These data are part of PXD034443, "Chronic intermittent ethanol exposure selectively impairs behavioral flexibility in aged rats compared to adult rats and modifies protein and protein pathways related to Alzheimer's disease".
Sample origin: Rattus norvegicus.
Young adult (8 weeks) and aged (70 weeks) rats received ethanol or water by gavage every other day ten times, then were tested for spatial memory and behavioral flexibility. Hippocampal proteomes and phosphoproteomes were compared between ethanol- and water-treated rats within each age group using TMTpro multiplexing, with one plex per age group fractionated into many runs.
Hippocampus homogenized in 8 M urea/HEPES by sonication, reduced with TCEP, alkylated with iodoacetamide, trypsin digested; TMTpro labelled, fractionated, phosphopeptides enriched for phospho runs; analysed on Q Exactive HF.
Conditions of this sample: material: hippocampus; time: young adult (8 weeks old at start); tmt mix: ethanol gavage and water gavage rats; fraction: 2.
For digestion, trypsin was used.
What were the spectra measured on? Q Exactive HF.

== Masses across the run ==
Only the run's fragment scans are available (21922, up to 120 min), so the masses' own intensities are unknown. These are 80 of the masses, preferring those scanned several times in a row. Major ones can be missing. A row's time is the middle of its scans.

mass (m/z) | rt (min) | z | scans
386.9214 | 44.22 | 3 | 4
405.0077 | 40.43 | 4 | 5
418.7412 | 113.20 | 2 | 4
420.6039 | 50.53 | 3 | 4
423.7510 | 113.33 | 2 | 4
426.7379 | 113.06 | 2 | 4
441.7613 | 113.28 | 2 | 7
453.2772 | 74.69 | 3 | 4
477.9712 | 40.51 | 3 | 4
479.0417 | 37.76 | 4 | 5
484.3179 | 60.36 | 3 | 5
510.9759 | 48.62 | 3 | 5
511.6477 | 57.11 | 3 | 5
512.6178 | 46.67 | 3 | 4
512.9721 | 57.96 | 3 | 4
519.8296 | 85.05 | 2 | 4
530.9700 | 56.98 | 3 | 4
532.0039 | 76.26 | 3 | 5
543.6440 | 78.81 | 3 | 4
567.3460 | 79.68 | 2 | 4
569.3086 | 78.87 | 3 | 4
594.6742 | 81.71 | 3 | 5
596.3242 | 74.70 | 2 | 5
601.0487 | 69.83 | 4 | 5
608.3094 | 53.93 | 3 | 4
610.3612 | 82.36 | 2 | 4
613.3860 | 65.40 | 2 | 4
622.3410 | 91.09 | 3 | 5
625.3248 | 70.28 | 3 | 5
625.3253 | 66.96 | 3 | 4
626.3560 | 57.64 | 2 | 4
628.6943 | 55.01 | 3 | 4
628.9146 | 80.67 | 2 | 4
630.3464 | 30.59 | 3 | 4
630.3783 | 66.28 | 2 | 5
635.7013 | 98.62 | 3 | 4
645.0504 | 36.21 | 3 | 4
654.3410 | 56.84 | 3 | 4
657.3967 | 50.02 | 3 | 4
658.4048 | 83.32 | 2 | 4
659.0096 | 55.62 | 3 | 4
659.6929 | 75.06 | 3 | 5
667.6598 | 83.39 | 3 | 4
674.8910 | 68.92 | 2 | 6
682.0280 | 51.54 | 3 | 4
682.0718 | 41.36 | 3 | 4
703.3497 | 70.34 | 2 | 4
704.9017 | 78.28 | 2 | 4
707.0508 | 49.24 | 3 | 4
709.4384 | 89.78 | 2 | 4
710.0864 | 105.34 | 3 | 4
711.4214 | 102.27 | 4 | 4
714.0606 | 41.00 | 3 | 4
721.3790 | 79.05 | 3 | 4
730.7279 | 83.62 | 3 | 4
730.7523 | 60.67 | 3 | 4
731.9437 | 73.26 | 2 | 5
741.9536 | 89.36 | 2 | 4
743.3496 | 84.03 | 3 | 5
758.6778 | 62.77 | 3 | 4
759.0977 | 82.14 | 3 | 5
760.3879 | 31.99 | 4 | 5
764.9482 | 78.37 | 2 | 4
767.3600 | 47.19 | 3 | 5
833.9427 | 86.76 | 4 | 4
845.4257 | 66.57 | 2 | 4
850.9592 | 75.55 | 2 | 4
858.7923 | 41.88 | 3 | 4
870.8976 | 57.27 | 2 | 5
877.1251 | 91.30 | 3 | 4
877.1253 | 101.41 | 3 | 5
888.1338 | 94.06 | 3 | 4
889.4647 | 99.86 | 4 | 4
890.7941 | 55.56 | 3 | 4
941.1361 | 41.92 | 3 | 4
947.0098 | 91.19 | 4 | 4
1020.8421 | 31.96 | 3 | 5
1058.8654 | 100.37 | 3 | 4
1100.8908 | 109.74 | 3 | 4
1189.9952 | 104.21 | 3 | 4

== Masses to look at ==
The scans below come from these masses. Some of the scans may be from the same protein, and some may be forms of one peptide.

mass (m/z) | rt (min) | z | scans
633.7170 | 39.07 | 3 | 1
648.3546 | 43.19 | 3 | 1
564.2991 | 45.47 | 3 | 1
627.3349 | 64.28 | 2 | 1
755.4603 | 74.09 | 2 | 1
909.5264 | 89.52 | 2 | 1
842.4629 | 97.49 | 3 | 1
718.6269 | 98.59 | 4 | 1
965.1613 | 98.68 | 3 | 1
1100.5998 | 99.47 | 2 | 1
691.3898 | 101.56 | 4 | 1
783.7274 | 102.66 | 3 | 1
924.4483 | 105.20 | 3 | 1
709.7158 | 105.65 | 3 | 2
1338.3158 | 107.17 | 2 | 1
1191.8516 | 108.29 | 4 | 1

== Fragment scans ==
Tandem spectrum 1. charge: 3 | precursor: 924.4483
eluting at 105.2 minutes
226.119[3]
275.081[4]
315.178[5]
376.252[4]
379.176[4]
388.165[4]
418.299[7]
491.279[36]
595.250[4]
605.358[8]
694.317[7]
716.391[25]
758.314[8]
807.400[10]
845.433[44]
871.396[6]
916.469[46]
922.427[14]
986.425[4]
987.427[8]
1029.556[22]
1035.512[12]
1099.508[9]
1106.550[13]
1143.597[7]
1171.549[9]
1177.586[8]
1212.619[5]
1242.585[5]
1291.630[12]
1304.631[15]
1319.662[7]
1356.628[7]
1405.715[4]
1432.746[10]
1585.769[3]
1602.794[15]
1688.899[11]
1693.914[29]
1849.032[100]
Marked peaks:
379.176	y3 +M(+15.99)GR
595.250	y5 +TD
758.314	y6 +Y
871.396	y7 +I
986.425	y8 +D
1099.508	y9 +I
376.252	b1 +(+304.21)-A
491.279	b2 +D
716.391	b4 +PQ
845.433	b5 +E
916.469	b6 +A
1029.556	b7 +I
1143.597	b8 +N
315.178	y3-CH4SO
694.317	y6-CH4SO
807.400	y7-CH4SO
922.427	y8-CH4SO
1035.512	y9-CH4SO
1106.550	y10-CH4SO
1177.586	y11-CH4SO
1291.630	y12-CH4SO
388.165	internal INC(+57.02)
Top hit: (+304.21)-ADPQEAINC(+57.02)LNAAIDIYTDM(+15.99)GR
Certainty: 99%
Lower-ranked matches: none

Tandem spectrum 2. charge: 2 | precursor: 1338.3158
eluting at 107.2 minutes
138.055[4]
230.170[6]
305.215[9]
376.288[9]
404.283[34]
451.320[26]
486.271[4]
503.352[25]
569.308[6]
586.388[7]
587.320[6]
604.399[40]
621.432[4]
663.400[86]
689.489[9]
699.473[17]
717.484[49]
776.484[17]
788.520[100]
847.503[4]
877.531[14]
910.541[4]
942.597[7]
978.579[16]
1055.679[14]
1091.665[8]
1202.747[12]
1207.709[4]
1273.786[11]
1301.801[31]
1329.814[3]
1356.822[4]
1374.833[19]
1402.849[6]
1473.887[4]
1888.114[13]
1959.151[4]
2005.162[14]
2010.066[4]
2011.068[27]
Marked peaks:
451.320	y1 +K(+304.21)
663.400	y3 +PD
776.484	y4 +L
877.531	y5 +T
978.579	y6 +T
1091.665	y7 +L
1301.801	y9 +PL
1402.849	y10 +T
1473.887	y11 +A
1888.114	y15
1959.151	y16 +A
404.283	b1 +(+304.21)-V
503.352	b2 +V
604.399	b3 +T
717.484	b4 +I
788.520	b5 +A
942.597	b7 +PG
1055.679	b8 +L
1202.747	b9 +F
1273.786	b10 +A
1374.833	b11 +T
586.388	b3-H2O
699.473	b4-H2O
1356.822	b11-H2O
376.288	a1
689.489	a4
1329.814	precursor-NH3(2+)
486.271	internal PGLFA
587.320	internal PGLFAT
305.215	whole tag
Top hit: (+304.21)-VVTIAPGLFATPLLTTLPDK(+304.21)
Certainty: 99%
Lower-ranked matches: none

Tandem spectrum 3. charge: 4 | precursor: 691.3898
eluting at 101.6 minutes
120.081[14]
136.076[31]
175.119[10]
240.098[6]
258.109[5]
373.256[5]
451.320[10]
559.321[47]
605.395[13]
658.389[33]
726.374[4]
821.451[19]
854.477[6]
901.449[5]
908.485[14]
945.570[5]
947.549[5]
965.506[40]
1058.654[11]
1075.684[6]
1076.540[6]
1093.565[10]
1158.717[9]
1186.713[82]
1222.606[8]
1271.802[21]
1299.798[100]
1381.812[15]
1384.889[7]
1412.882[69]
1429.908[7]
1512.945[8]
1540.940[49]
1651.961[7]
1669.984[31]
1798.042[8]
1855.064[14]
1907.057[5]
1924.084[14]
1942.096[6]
Marked peaks:
175.119	y1 +R
373.256	y3 +VV
559.321	y5 +GE
658.389	y6 +V
821.451	y7 +Y
908.485	y8 +S
965.506	y9 +G
1093.565	y10 +Q
1222.606	y11 +E
945.570	b5
1058.654	b6 +L
1186.713	b7 +Q
1299.798	b8 +L
1412.882	b9 +L
1540.940	b10 +Q
1669.984	b11 +E
1798.042	b12 +Q
1855.064	b13 +G
1942.096	b14 +S
1076.540	y10-NH3
1651.961	b11-H2O
1924.084	b14-H2O
1158.717	a7
1271.802	a8
1384.889	a9
1512.945	a10
240.098	internal QE-H2O
258.109	internal QE
136.076	immonium Y
Top hit: (+304.21)-LLREELQLLQEQGSYVGEVVR
Certainty: 99%
Lower-ranked matches: none

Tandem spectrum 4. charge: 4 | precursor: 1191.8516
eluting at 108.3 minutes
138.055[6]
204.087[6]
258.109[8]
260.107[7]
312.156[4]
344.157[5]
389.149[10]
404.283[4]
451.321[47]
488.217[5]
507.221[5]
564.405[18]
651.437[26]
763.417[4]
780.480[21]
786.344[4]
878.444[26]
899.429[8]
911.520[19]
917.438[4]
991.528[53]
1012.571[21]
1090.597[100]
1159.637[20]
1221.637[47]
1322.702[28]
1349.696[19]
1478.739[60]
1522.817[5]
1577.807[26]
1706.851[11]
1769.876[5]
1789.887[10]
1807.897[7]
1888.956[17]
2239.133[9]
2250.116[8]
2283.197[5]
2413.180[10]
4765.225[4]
Marked peaks:
451.321	y1 +K(+304.21)
564.405	y2 +L
651.437	y3 +S
780.480	y4 +E
911.520	y5 +M
1012.571	y6 +T
1159.637	y7 +F
1322.702	y8 +Y
1522.817	y10 +SI
1769.876	y12 +C(+57.02)S
2239.133	y17
404.283	b1 +(+304.21)-V
763.417	b4 +EET
878.444	b5 +D
991.528	b6 +I
1090.597	b7 +V
1221.637	b8 +M
1349.696	b9 +Q
1478.739	b10 +E
1577.807	b11 +V
1706.851	b12 +E
1807.897	b13 +T
2250.116	b17
2413.180	b18 +Y
1789.887	b13-H2O
1888.956	b14-H2O
258.109	internal QE
260.107	internal MQ
344.157	internal SQQ
389.149	internal MQE
488.217	internal VMQE
507.221	internal SQQY
Top hit: (+304.21)-VEETDIVMQEVETVSQQYLPLSTAC(+57.02)SSIYFTMESLK(+304.21)
Certainty: 99%
Lower-ranked matches: none

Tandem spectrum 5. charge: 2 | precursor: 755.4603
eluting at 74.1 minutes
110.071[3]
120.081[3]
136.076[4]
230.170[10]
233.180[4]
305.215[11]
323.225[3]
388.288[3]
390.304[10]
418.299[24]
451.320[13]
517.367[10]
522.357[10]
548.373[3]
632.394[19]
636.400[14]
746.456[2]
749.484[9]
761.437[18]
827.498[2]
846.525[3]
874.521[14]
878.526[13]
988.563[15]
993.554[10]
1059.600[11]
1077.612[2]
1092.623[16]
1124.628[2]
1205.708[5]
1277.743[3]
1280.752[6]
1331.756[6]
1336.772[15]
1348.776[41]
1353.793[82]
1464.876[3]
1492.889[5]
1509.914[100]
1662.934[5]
Marked peaks:
451.320	y1 +K(+304.21)
522.357	y2 +A
636.400	y3 +N
749.484	y4 +L
878.526	y5 +E
993.554	y6 +D
1092.623	y7 +V
418.299	b1 +(+304.21)-I
517.367	b2 +V
632.394	b3 +D
761.437	b4 +E
874.521	b5 +L
988.563	b6 +N
1059.600	b7 +A
390.304	a1
846.525	a5
746.456	precursor-H2O(2+)
1509.914	precursor
305.215	whole tag
Top hit: (+304.21)-IVDELNAK(+304.21)
Certainty: 99%
Lower-ranked matches: none

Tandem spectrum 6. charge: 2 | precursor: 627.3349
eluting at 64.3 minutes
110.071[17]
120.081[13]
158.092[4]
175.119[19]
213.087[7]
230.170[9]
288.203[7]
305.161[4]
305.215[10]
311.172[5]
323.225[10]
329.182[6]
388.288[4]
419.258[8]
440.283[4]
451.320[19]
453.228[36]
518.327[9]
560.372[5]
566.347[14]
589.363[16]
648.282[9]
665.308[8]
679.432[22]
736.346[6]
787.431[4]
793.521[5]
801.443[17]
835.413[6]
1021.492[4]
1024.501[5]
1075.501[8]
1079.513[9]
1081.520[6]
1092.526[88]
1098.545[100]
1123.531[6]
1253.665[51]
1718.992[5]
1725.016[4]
Marked peaks:
175.119	y1 +R
453.228	y3 +MF
665.308	y5 +PD
736.346	y6 +A
835.413	y7 +V
419.258	b1 +(+304.21)-N
518.327	b2 +V
589.363	b3 +A
801.443	b5 +PD
158.092	y1-NH3
305.161	y2-NH3
648.282	y5-NH3
1253.665	precursor
120.081	immonium F
305.215	whole tag
Top hit: (+304.21)-NVAPDMFR
Certainty: 99%
Lower-ranked matches: none

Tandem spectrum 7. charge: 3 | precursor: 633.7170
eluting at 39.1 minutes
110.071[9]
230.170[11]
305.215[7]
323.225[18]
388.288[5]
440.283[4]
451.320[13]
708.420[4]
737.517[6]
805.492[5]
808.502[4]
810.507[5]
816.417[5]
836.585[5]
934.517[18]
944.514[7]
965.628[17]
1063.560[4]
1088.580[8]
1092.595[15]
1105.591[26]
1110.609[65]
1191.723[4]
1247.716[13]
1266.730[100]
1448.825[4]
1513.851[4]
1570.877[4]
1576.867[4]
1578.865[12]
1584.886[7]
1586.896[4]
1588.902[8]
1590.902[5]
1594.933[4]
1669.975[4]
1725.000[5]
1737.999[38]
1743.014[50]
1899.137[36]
Marked peaks:
451.320	y1 +K(+304.21)
708.420	y3 +QE
934.517	y5 +PE
1063.560	y6 +E
737.517	b1 +(+304.21)-K(+304.21)
836.585	b2 +V
965.628	b3 +E
1191.723	b5 +PE
1448.825	b7 +QE
1899.137	precursor
305.215	whole tag
Top hit: (+304.21)-K(+304.21)VEPEQEK(+304.21)
Certainty: 90%
Lower-ranked matches: none

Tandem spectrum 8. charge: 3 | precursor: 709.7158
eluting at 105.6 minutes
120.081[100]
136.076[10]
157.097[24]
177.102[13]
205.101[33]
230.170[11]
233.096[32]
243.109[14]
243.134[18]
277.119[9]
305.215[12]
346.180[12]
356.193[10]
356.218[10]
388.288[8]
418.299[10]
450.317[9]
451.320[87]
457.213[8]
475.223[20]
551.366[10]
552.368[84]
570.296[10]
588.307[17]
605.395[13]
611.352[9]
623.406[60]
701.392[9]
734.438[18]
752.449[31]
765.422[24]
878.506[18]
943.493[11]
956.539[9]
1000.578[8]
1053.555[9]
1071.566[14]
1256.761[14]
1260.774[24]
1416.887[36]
Marked peaks:
451.320	y1 +K(+304.21)
552.368	y2 +T
623.406	y3 +A
752.449	y4 +E
956.539	y6 +GF
1071.566	y7 +D
233.096	b2 +TM
346.180	b3 +L
475.223	b4 +E
588.307	b5 +L
701.392	b6 +L
943.493	b8 +NQ
605.395	y3-H2O
734.438	y4-H2O
1053.555	y7-H2O
457.213	b4-H2O
570.296	b5-H2O
205.101	a2
243.109	internal NQ
243.134	internal LE
277.119	internal FE
356.193	internal LNQ
356.218	internal LEL
120.081	immonium F
305.215	whole tag
Top hit: TMLELLNQLDGFEATK(+304.21)
Certainty: 99%
Lower-ranked matches: none

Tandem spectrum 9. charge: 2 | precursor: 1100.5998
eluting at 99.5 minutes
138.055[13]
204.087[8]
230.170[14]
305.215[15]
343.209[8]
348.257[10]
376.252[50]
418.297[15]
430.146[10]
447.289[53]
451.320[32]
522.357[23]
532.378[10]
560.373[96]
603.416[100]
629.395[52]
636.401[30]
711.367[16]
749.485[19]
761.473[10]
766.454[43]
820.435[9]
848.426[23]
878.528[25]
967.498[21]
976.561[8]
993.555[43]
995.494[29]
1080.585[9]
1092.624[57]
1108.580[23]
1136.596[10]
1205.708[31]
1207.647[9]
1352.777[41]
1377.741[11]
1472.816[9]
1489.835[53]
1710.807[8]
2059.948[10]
Against scan 5, this peptide measures about 690.28 Da heavier. The peaks in common include scan 5's y1, y2, y3, y4, y5, y6 and y7. Shifted by that mass: that scan's b1 to 1108.580 (b7 here), b2 to 1207.647 (b8 here).
Marked peaks:
451.320	y1 +K(+304.21)
522.357	y2 +A
636.401	y3 +N
749.485	y4 +L
878.528	y5 +E
993.555	y6 +D
1092.624	y7 +V
1205.708	y8 +I
1352.777	y9 +F
1489.835	y10 +H
376.252	b1 +(+304.21)-A
447.289	b2 +A
560.373	b3 +L
711.367	b4 +C(+47.98)
848.426	b5 +H
995.494	b6 +F
1108.580	b7 +I
1207.647	b8 +V
1472.816	y10-NH3
348.257	a1
532.378	a3
820.435	a5
967.498	a6
1080.585	a7
305.215	whole tag
Top hit: (+304.21)-AALC(+47.98)HFIVDELNAK(+304.21)
Certainty: 90%
Lower-ranked matches: none

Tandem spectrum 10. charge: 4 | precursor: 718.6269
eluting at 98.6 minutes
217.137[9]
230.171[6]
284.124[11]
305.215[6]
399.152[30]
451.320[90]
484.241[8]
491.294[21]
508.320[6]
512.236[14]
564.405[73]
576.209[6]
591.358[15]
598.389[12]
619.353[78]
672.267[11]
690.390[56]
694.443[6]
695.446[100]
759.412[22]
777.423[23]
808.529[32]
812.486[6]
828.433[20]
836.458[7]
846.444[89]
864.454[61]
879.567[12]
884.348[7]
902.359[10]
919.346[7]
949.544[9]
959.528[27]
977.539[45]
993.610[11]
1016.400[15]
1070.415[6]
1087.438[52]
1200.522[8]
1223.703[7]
Marked peaks:
451.320	y1 +K(+304.21)
564.405	y2 +L
695.446	y3 +M
808.529	y4 +I
879.567	y5 +A
993.610	y6 +N
1223.703	y8 +TE
491.294	b1 +(+304.21)-W
619.353	b2 +Q
690.390	b3 +A
777.423	b4 +S
864.454	b5 +S
977.539	b6 +L
759.412	b4-H2O
846.444	b5-H2O
959.528	b6-H2O
591.358	a2
836.458	a5
949.544	a6
284.124	internal PAD
399.152	internal PADD
512.236	internal PADDL
672.267	internal PADDLC(+57.02)
305.215	whole tag
Top hit: (+304.21)-WQASSLPADDLC(+57.02)TENAIMLK(+304.21)
Certainty: 99%
Lower-ranked matches: none

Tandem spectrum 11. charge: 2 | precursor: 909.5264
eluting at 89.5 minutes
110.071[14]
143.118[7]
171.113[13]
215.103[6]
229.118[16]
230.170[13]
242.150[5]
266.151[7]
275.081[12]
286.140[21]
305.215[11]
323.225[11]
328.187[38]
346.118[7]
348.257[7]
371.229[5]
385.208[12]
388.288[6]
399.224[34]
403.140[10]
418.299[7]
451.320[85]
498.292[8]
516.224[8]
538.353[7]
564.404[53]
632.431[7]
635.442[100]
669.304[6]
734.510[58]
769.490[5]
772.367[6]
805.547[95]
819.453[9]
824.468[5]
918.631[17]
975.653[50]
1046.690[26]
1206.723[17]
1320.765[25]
Marked peaks:
451.320	y1 +K(+304.21)
564.404	y2 +I
635.442	y3 +A
734.510	y4 +V
805.547	y5 +A
918.631	y6 +I
975.653	y7 +G
1046.690	y8 +A
1206.723	y9 +C(+57.02)
1320.765	y10 +N
229.118	b2 +ID
328.187	b3 +V
399.224	b4 +A
498.292	b5 +V
772.367	b7 +NC(+57.02)
371.229	a4
143.118	internal VA-CO
171.113	internal VA
215.103	internal DV
242.150	internal AGI
275.081	internal NC(+57.02)
286.140	internal DVA
346.118	internal NC(+57.02)A
385.208	internal DVAV
403.140	internal NC(+57.02)AG
305.215	whole tag
Top hit: IDVAVNC(+57.02)AGIAVAIK(+304.21)
Certainty: 99%
Lower-ranked matches: none

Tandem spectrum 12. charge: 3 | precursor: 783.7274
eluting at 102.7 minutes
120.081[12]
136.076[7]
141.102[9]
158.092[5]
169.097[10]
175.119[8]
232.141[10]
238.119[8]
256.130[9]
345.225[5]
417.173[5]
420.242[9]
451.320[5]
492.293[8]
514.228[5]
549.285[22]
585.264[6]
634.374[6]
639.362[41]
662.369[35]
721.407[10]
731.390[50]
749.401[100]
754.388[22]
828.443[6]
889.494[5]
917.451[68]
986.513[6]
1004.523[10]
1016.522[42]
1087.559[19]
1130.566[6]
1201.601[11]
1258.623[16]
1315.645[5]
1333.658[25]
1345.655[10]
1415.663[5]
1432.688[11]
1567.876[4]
Marked peaks:
175.119	y1 +R
232.141	y2 +G
345.225	y3 +I
492.293	y4 +F
639.362	y5 +F
754.388	y6 +D
917.451	y7 +Y
1016.522	y8 +V
1087.559	y9 +A
1201.601	y10 +N
1258.623	y11 +G
1345.655	y12 +S
1432.688	y13 +S
420.242	b1 +(+304.21)-D
549.285	b2 +E
662.369	b3 +L
749.401	b4 +S
1004.523	b7 +PAS
1333.658	b11
158.092	y1-NH3
1415.663	y13-NH3
731.390	b4-H2O
828.443	b5-H2O
986.513	b7-H2O
1130.566	b9-H2O
1315.645	b11-H2O
634.374	a3
721.407	a4
141.102	internal PA-CO
169.097	internal PA
238.119	internal SPA-H2O
256.130	internal SPA
514.228	internal PASSGN
120.081	immonium F
136.076	immonium Y
Top hit: (+304.21)-DELSPASSGNAVYDFFIGR
Certainty: 99%
Lower-ranked matches: none

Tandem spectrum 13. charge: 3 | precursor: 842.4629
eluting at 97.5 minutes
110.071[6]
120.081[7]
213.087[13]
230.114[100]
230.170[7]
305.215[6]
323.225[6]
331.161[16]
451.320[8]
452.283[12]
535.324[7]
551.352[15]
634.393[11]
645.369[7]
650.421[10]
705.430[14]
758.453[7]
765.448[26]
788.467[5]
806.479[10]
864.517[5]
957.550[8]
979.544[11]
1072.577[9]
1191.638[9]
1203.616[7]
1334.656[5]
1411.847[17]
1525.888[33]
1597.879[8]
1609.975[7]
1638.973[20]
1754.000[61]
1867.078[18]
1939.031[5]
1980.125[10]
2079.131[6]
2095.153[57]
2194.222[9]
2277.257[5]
Marked peaks:
230.114	y2 +PN
331.161	y3 +T
452.283	b1 +(+304.21)-F
551.352	b2 +V
650.421	b3 +V
765.448	b4 +D
864.517	b5 +V
979.544	b6 +D
1411.847	b7 +K(+304.21)
1525.888	b8 +N
1638.973	b9 +I
1754.000	b10 +D
1867.078	b11 +I
213.087	y2-NH3
2079.131	b13-NH3
120.081	immonium F
305.215	whole tag
Top hit: (+304.21)-FVVDVDK(+304.21)NIDINDVTPN
Certainty: 99%
Lower-ranked matches: none

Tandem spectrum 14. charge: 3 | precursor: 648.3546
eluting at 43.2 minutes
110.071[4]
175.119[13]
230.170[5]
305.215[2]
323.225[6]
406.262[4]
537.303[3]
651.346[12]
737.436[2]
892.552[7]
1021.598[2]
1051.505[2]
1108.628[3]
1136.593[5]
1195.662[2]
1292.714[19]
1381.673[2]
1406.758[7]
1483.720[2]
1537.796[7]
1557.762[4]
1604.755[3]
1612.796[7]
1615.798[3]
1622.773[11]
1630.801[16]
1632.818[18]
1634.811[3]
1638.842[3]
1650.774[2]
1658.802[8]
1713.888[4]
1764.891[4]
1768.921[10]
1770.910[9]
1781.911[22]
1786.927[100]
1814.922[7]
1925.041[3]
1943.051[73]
Marked peaks:
175.119	y1 +R
892.552	y5
1021.598	y6 +E
1108.628	y7 +S
1195.662	y8 +S
1292.714	y9 +P
1406.758	y10 +N
1537.796	y11 +M
406.262	b1 +(+304.21)-T
537.303	b2 +M
651.346	b3 +N
1051.505	b7
1943.051	precursor
305.215	whole tag
Top hit: (+304.21)-TMNPSSEGLK(+304.21)DR
Certainty: 99%
Lower-ranked matches: none

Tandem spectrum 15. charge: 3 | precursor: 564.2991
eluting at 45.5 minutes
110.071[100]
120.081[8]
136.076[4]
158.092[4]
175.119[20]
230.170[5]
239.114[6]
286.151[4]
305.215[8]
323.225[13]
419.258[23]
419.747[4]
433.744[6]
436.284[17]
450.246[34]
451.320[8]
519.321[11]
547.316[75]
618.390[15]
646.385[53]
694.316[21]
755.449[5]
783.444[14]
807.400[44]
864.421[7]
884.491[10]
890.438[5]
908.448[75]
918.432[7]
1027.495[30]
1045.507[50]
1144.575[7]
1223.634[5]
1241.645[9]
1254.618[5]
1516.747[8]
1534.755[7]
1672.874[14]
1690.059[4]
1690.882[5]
Marked peaks:
175.119	y1 +R
450.246	y3 +FQ
694.316	y5 +ED
807.400	y6 +L
908.448	y7 +T
1045.507	y8 +H
1144.575	y9 +V
419.258	b1 +(+304.21)-N
547.316	b2 +Q
646.385	b3 +V
783.444	b4 +H
884.491	b5 +T
1241.645	b8 +LED
158.092	y1-NH3
286.151	y2-NH3
890.438	y7-H2O
1027.495	y8-H2O
1254.618	y10-H2O
433.744	b5-H2O(2+)
1223.634	b8-H2O
519.321	a2
618.390	a3
755.449	a4
1690.882	precursor
239.114	internal HT
110.071	immonium H
120.081	immonium F
305.215	whole tag
Top hit: (+304.21)-NQVHTLEDFQR
Certainty: 99%
Lower-ranked matches: none

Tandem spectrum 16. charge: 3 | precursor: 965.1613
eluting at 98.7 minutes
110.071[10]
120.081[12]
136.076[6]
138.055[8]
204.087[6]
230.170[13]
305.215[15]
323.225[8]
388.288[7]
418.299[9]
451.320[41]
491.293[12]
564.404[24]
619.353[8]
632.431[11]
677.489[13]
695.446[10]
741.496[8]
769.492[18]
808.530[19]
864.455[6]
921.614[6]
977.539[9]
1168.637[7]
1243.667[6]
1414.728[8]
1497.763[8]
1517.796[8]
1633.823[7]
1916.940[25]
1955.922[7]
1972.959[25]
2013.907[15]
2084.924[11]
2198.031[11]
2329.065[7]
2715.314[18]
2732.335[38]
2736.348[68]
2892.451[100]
Marked peaks:
451.320	y1 +K(+304.21)
564.404	y2 +L
695.446	y3 +M
808.530	y4 +I
1633.823	y11
1916.940	y14 +PAD
491.293	b1 +(+304.21)-W
619.353	b2 +Q
864.455	b5 +ASS
977.539	b6 +L
305.215	whole tag
Top hit: (+304.21)-WQASSLPADDLC(+57.02)TENAIMLK(+304.21) with a sodium ion in place of a proton (+21.982 Da); the site is not settled
Certainty: 40%
Lower-ranked matches: none

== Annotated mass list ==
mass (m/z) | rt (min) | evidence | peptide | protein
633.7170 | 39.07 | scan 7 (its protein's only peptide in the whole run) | (+304.21)-K(+304.21)VEPEQEK(+304.21) | Kcns2 (rests on one peptide)
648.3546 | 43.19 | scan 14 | (+304.21)-TMNPSSEGLK(+304.21)DR | Dync1h1
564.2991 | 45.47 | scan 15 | (+304.21)-NQVHTLEDFQR | Hsd17b10
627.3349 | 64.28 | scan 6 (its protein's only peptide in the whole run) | (+304.21)-NVAPDMFR | Pam (rests on one peptide)
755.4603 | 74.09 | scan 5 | (+304.21)-IVDELNAK(+304.21) | Napb
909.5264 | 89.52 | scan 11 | IDVAVNC(+57.02)AGIAVAIK(+304.21) | Hsd17b10
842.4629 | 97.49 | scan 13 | (+304.21)-FVVDVDK(+304.21)NIDINDVTPN | Psmc5
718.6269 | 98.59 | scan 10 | (+304.21)-WQASSLPADDLC(+57.02)TENAIMLK(+304.21) | Dync1h1
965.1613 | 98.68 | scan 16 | (+304.21)-WQASSLPADDLC(+57.02)TENAIMLK(+304.21) with a sodium ion in place of a proton (+21.982 Da) (unlocalised) (only a guess) | Dync1h1, if the peptide is right
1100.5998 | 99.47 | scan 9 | (+304.21)-AALC(+47.98)HFIVDELNAK(+304.21) | Napb
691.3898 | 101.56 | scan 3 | (+304.21)-LLREELQLLQEQGSYVGEVVR | Psmc5
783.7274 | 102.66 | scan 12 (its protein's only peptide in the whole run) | (+304.21)-DELSPASSGNAVYDFFIGR | Lbr (rests on one peptide)
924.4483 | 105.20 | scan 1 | (+304.21)-ADPQEAINC(+57.02)LNAAIDIYTDM(+15.99)GR | Napb
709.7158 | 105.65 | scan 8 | TMLELLNQLDGFEATK(+304.21) | Psmc5
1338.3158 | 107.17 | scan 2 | (+304.21)-VVTIAPGLFATPLLTTLPDK(+304.21) | Hsd17b10
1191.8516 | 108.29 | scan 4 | (+304.21)-VEETDIVMQEVETVSQQYLPLSTAC(+57.02)SSIYFTMESLK(+304.21) | Dync1h1

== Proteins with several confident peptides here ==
- Scans 1, 5 and 9: 3 peptides of Beta-soluble NSF attachment protein (Napb, P85969). These scans cover residues 95-116 and 208-221 of its 297 residues.
- Scans 2, 11 and 15: 3 peptides of 3-hydroxyacyl-CoA dehydrogenase type-2 (Hsd17b10, O70351). These scans cover residues 85-99, 106-116 and 193-212 of its 261 residues.
- Scans 3, 8 and 13: 3 peptides of 26S proteasome regulatory subunit 8 (Psmc5, P62198). These scans cover residues 58-78, 95-111 and 272-287 of its 406 residues.
- Scans 4, 10 and 14: 3 peptides of Cytoplasmic dynein 1 heavy chain 1 (Dync1h1, P38650). These scans cover residues 3065-3076, 3560-3579 and 3782-3817 of its 4644 residues. Scan 16 may belong here too.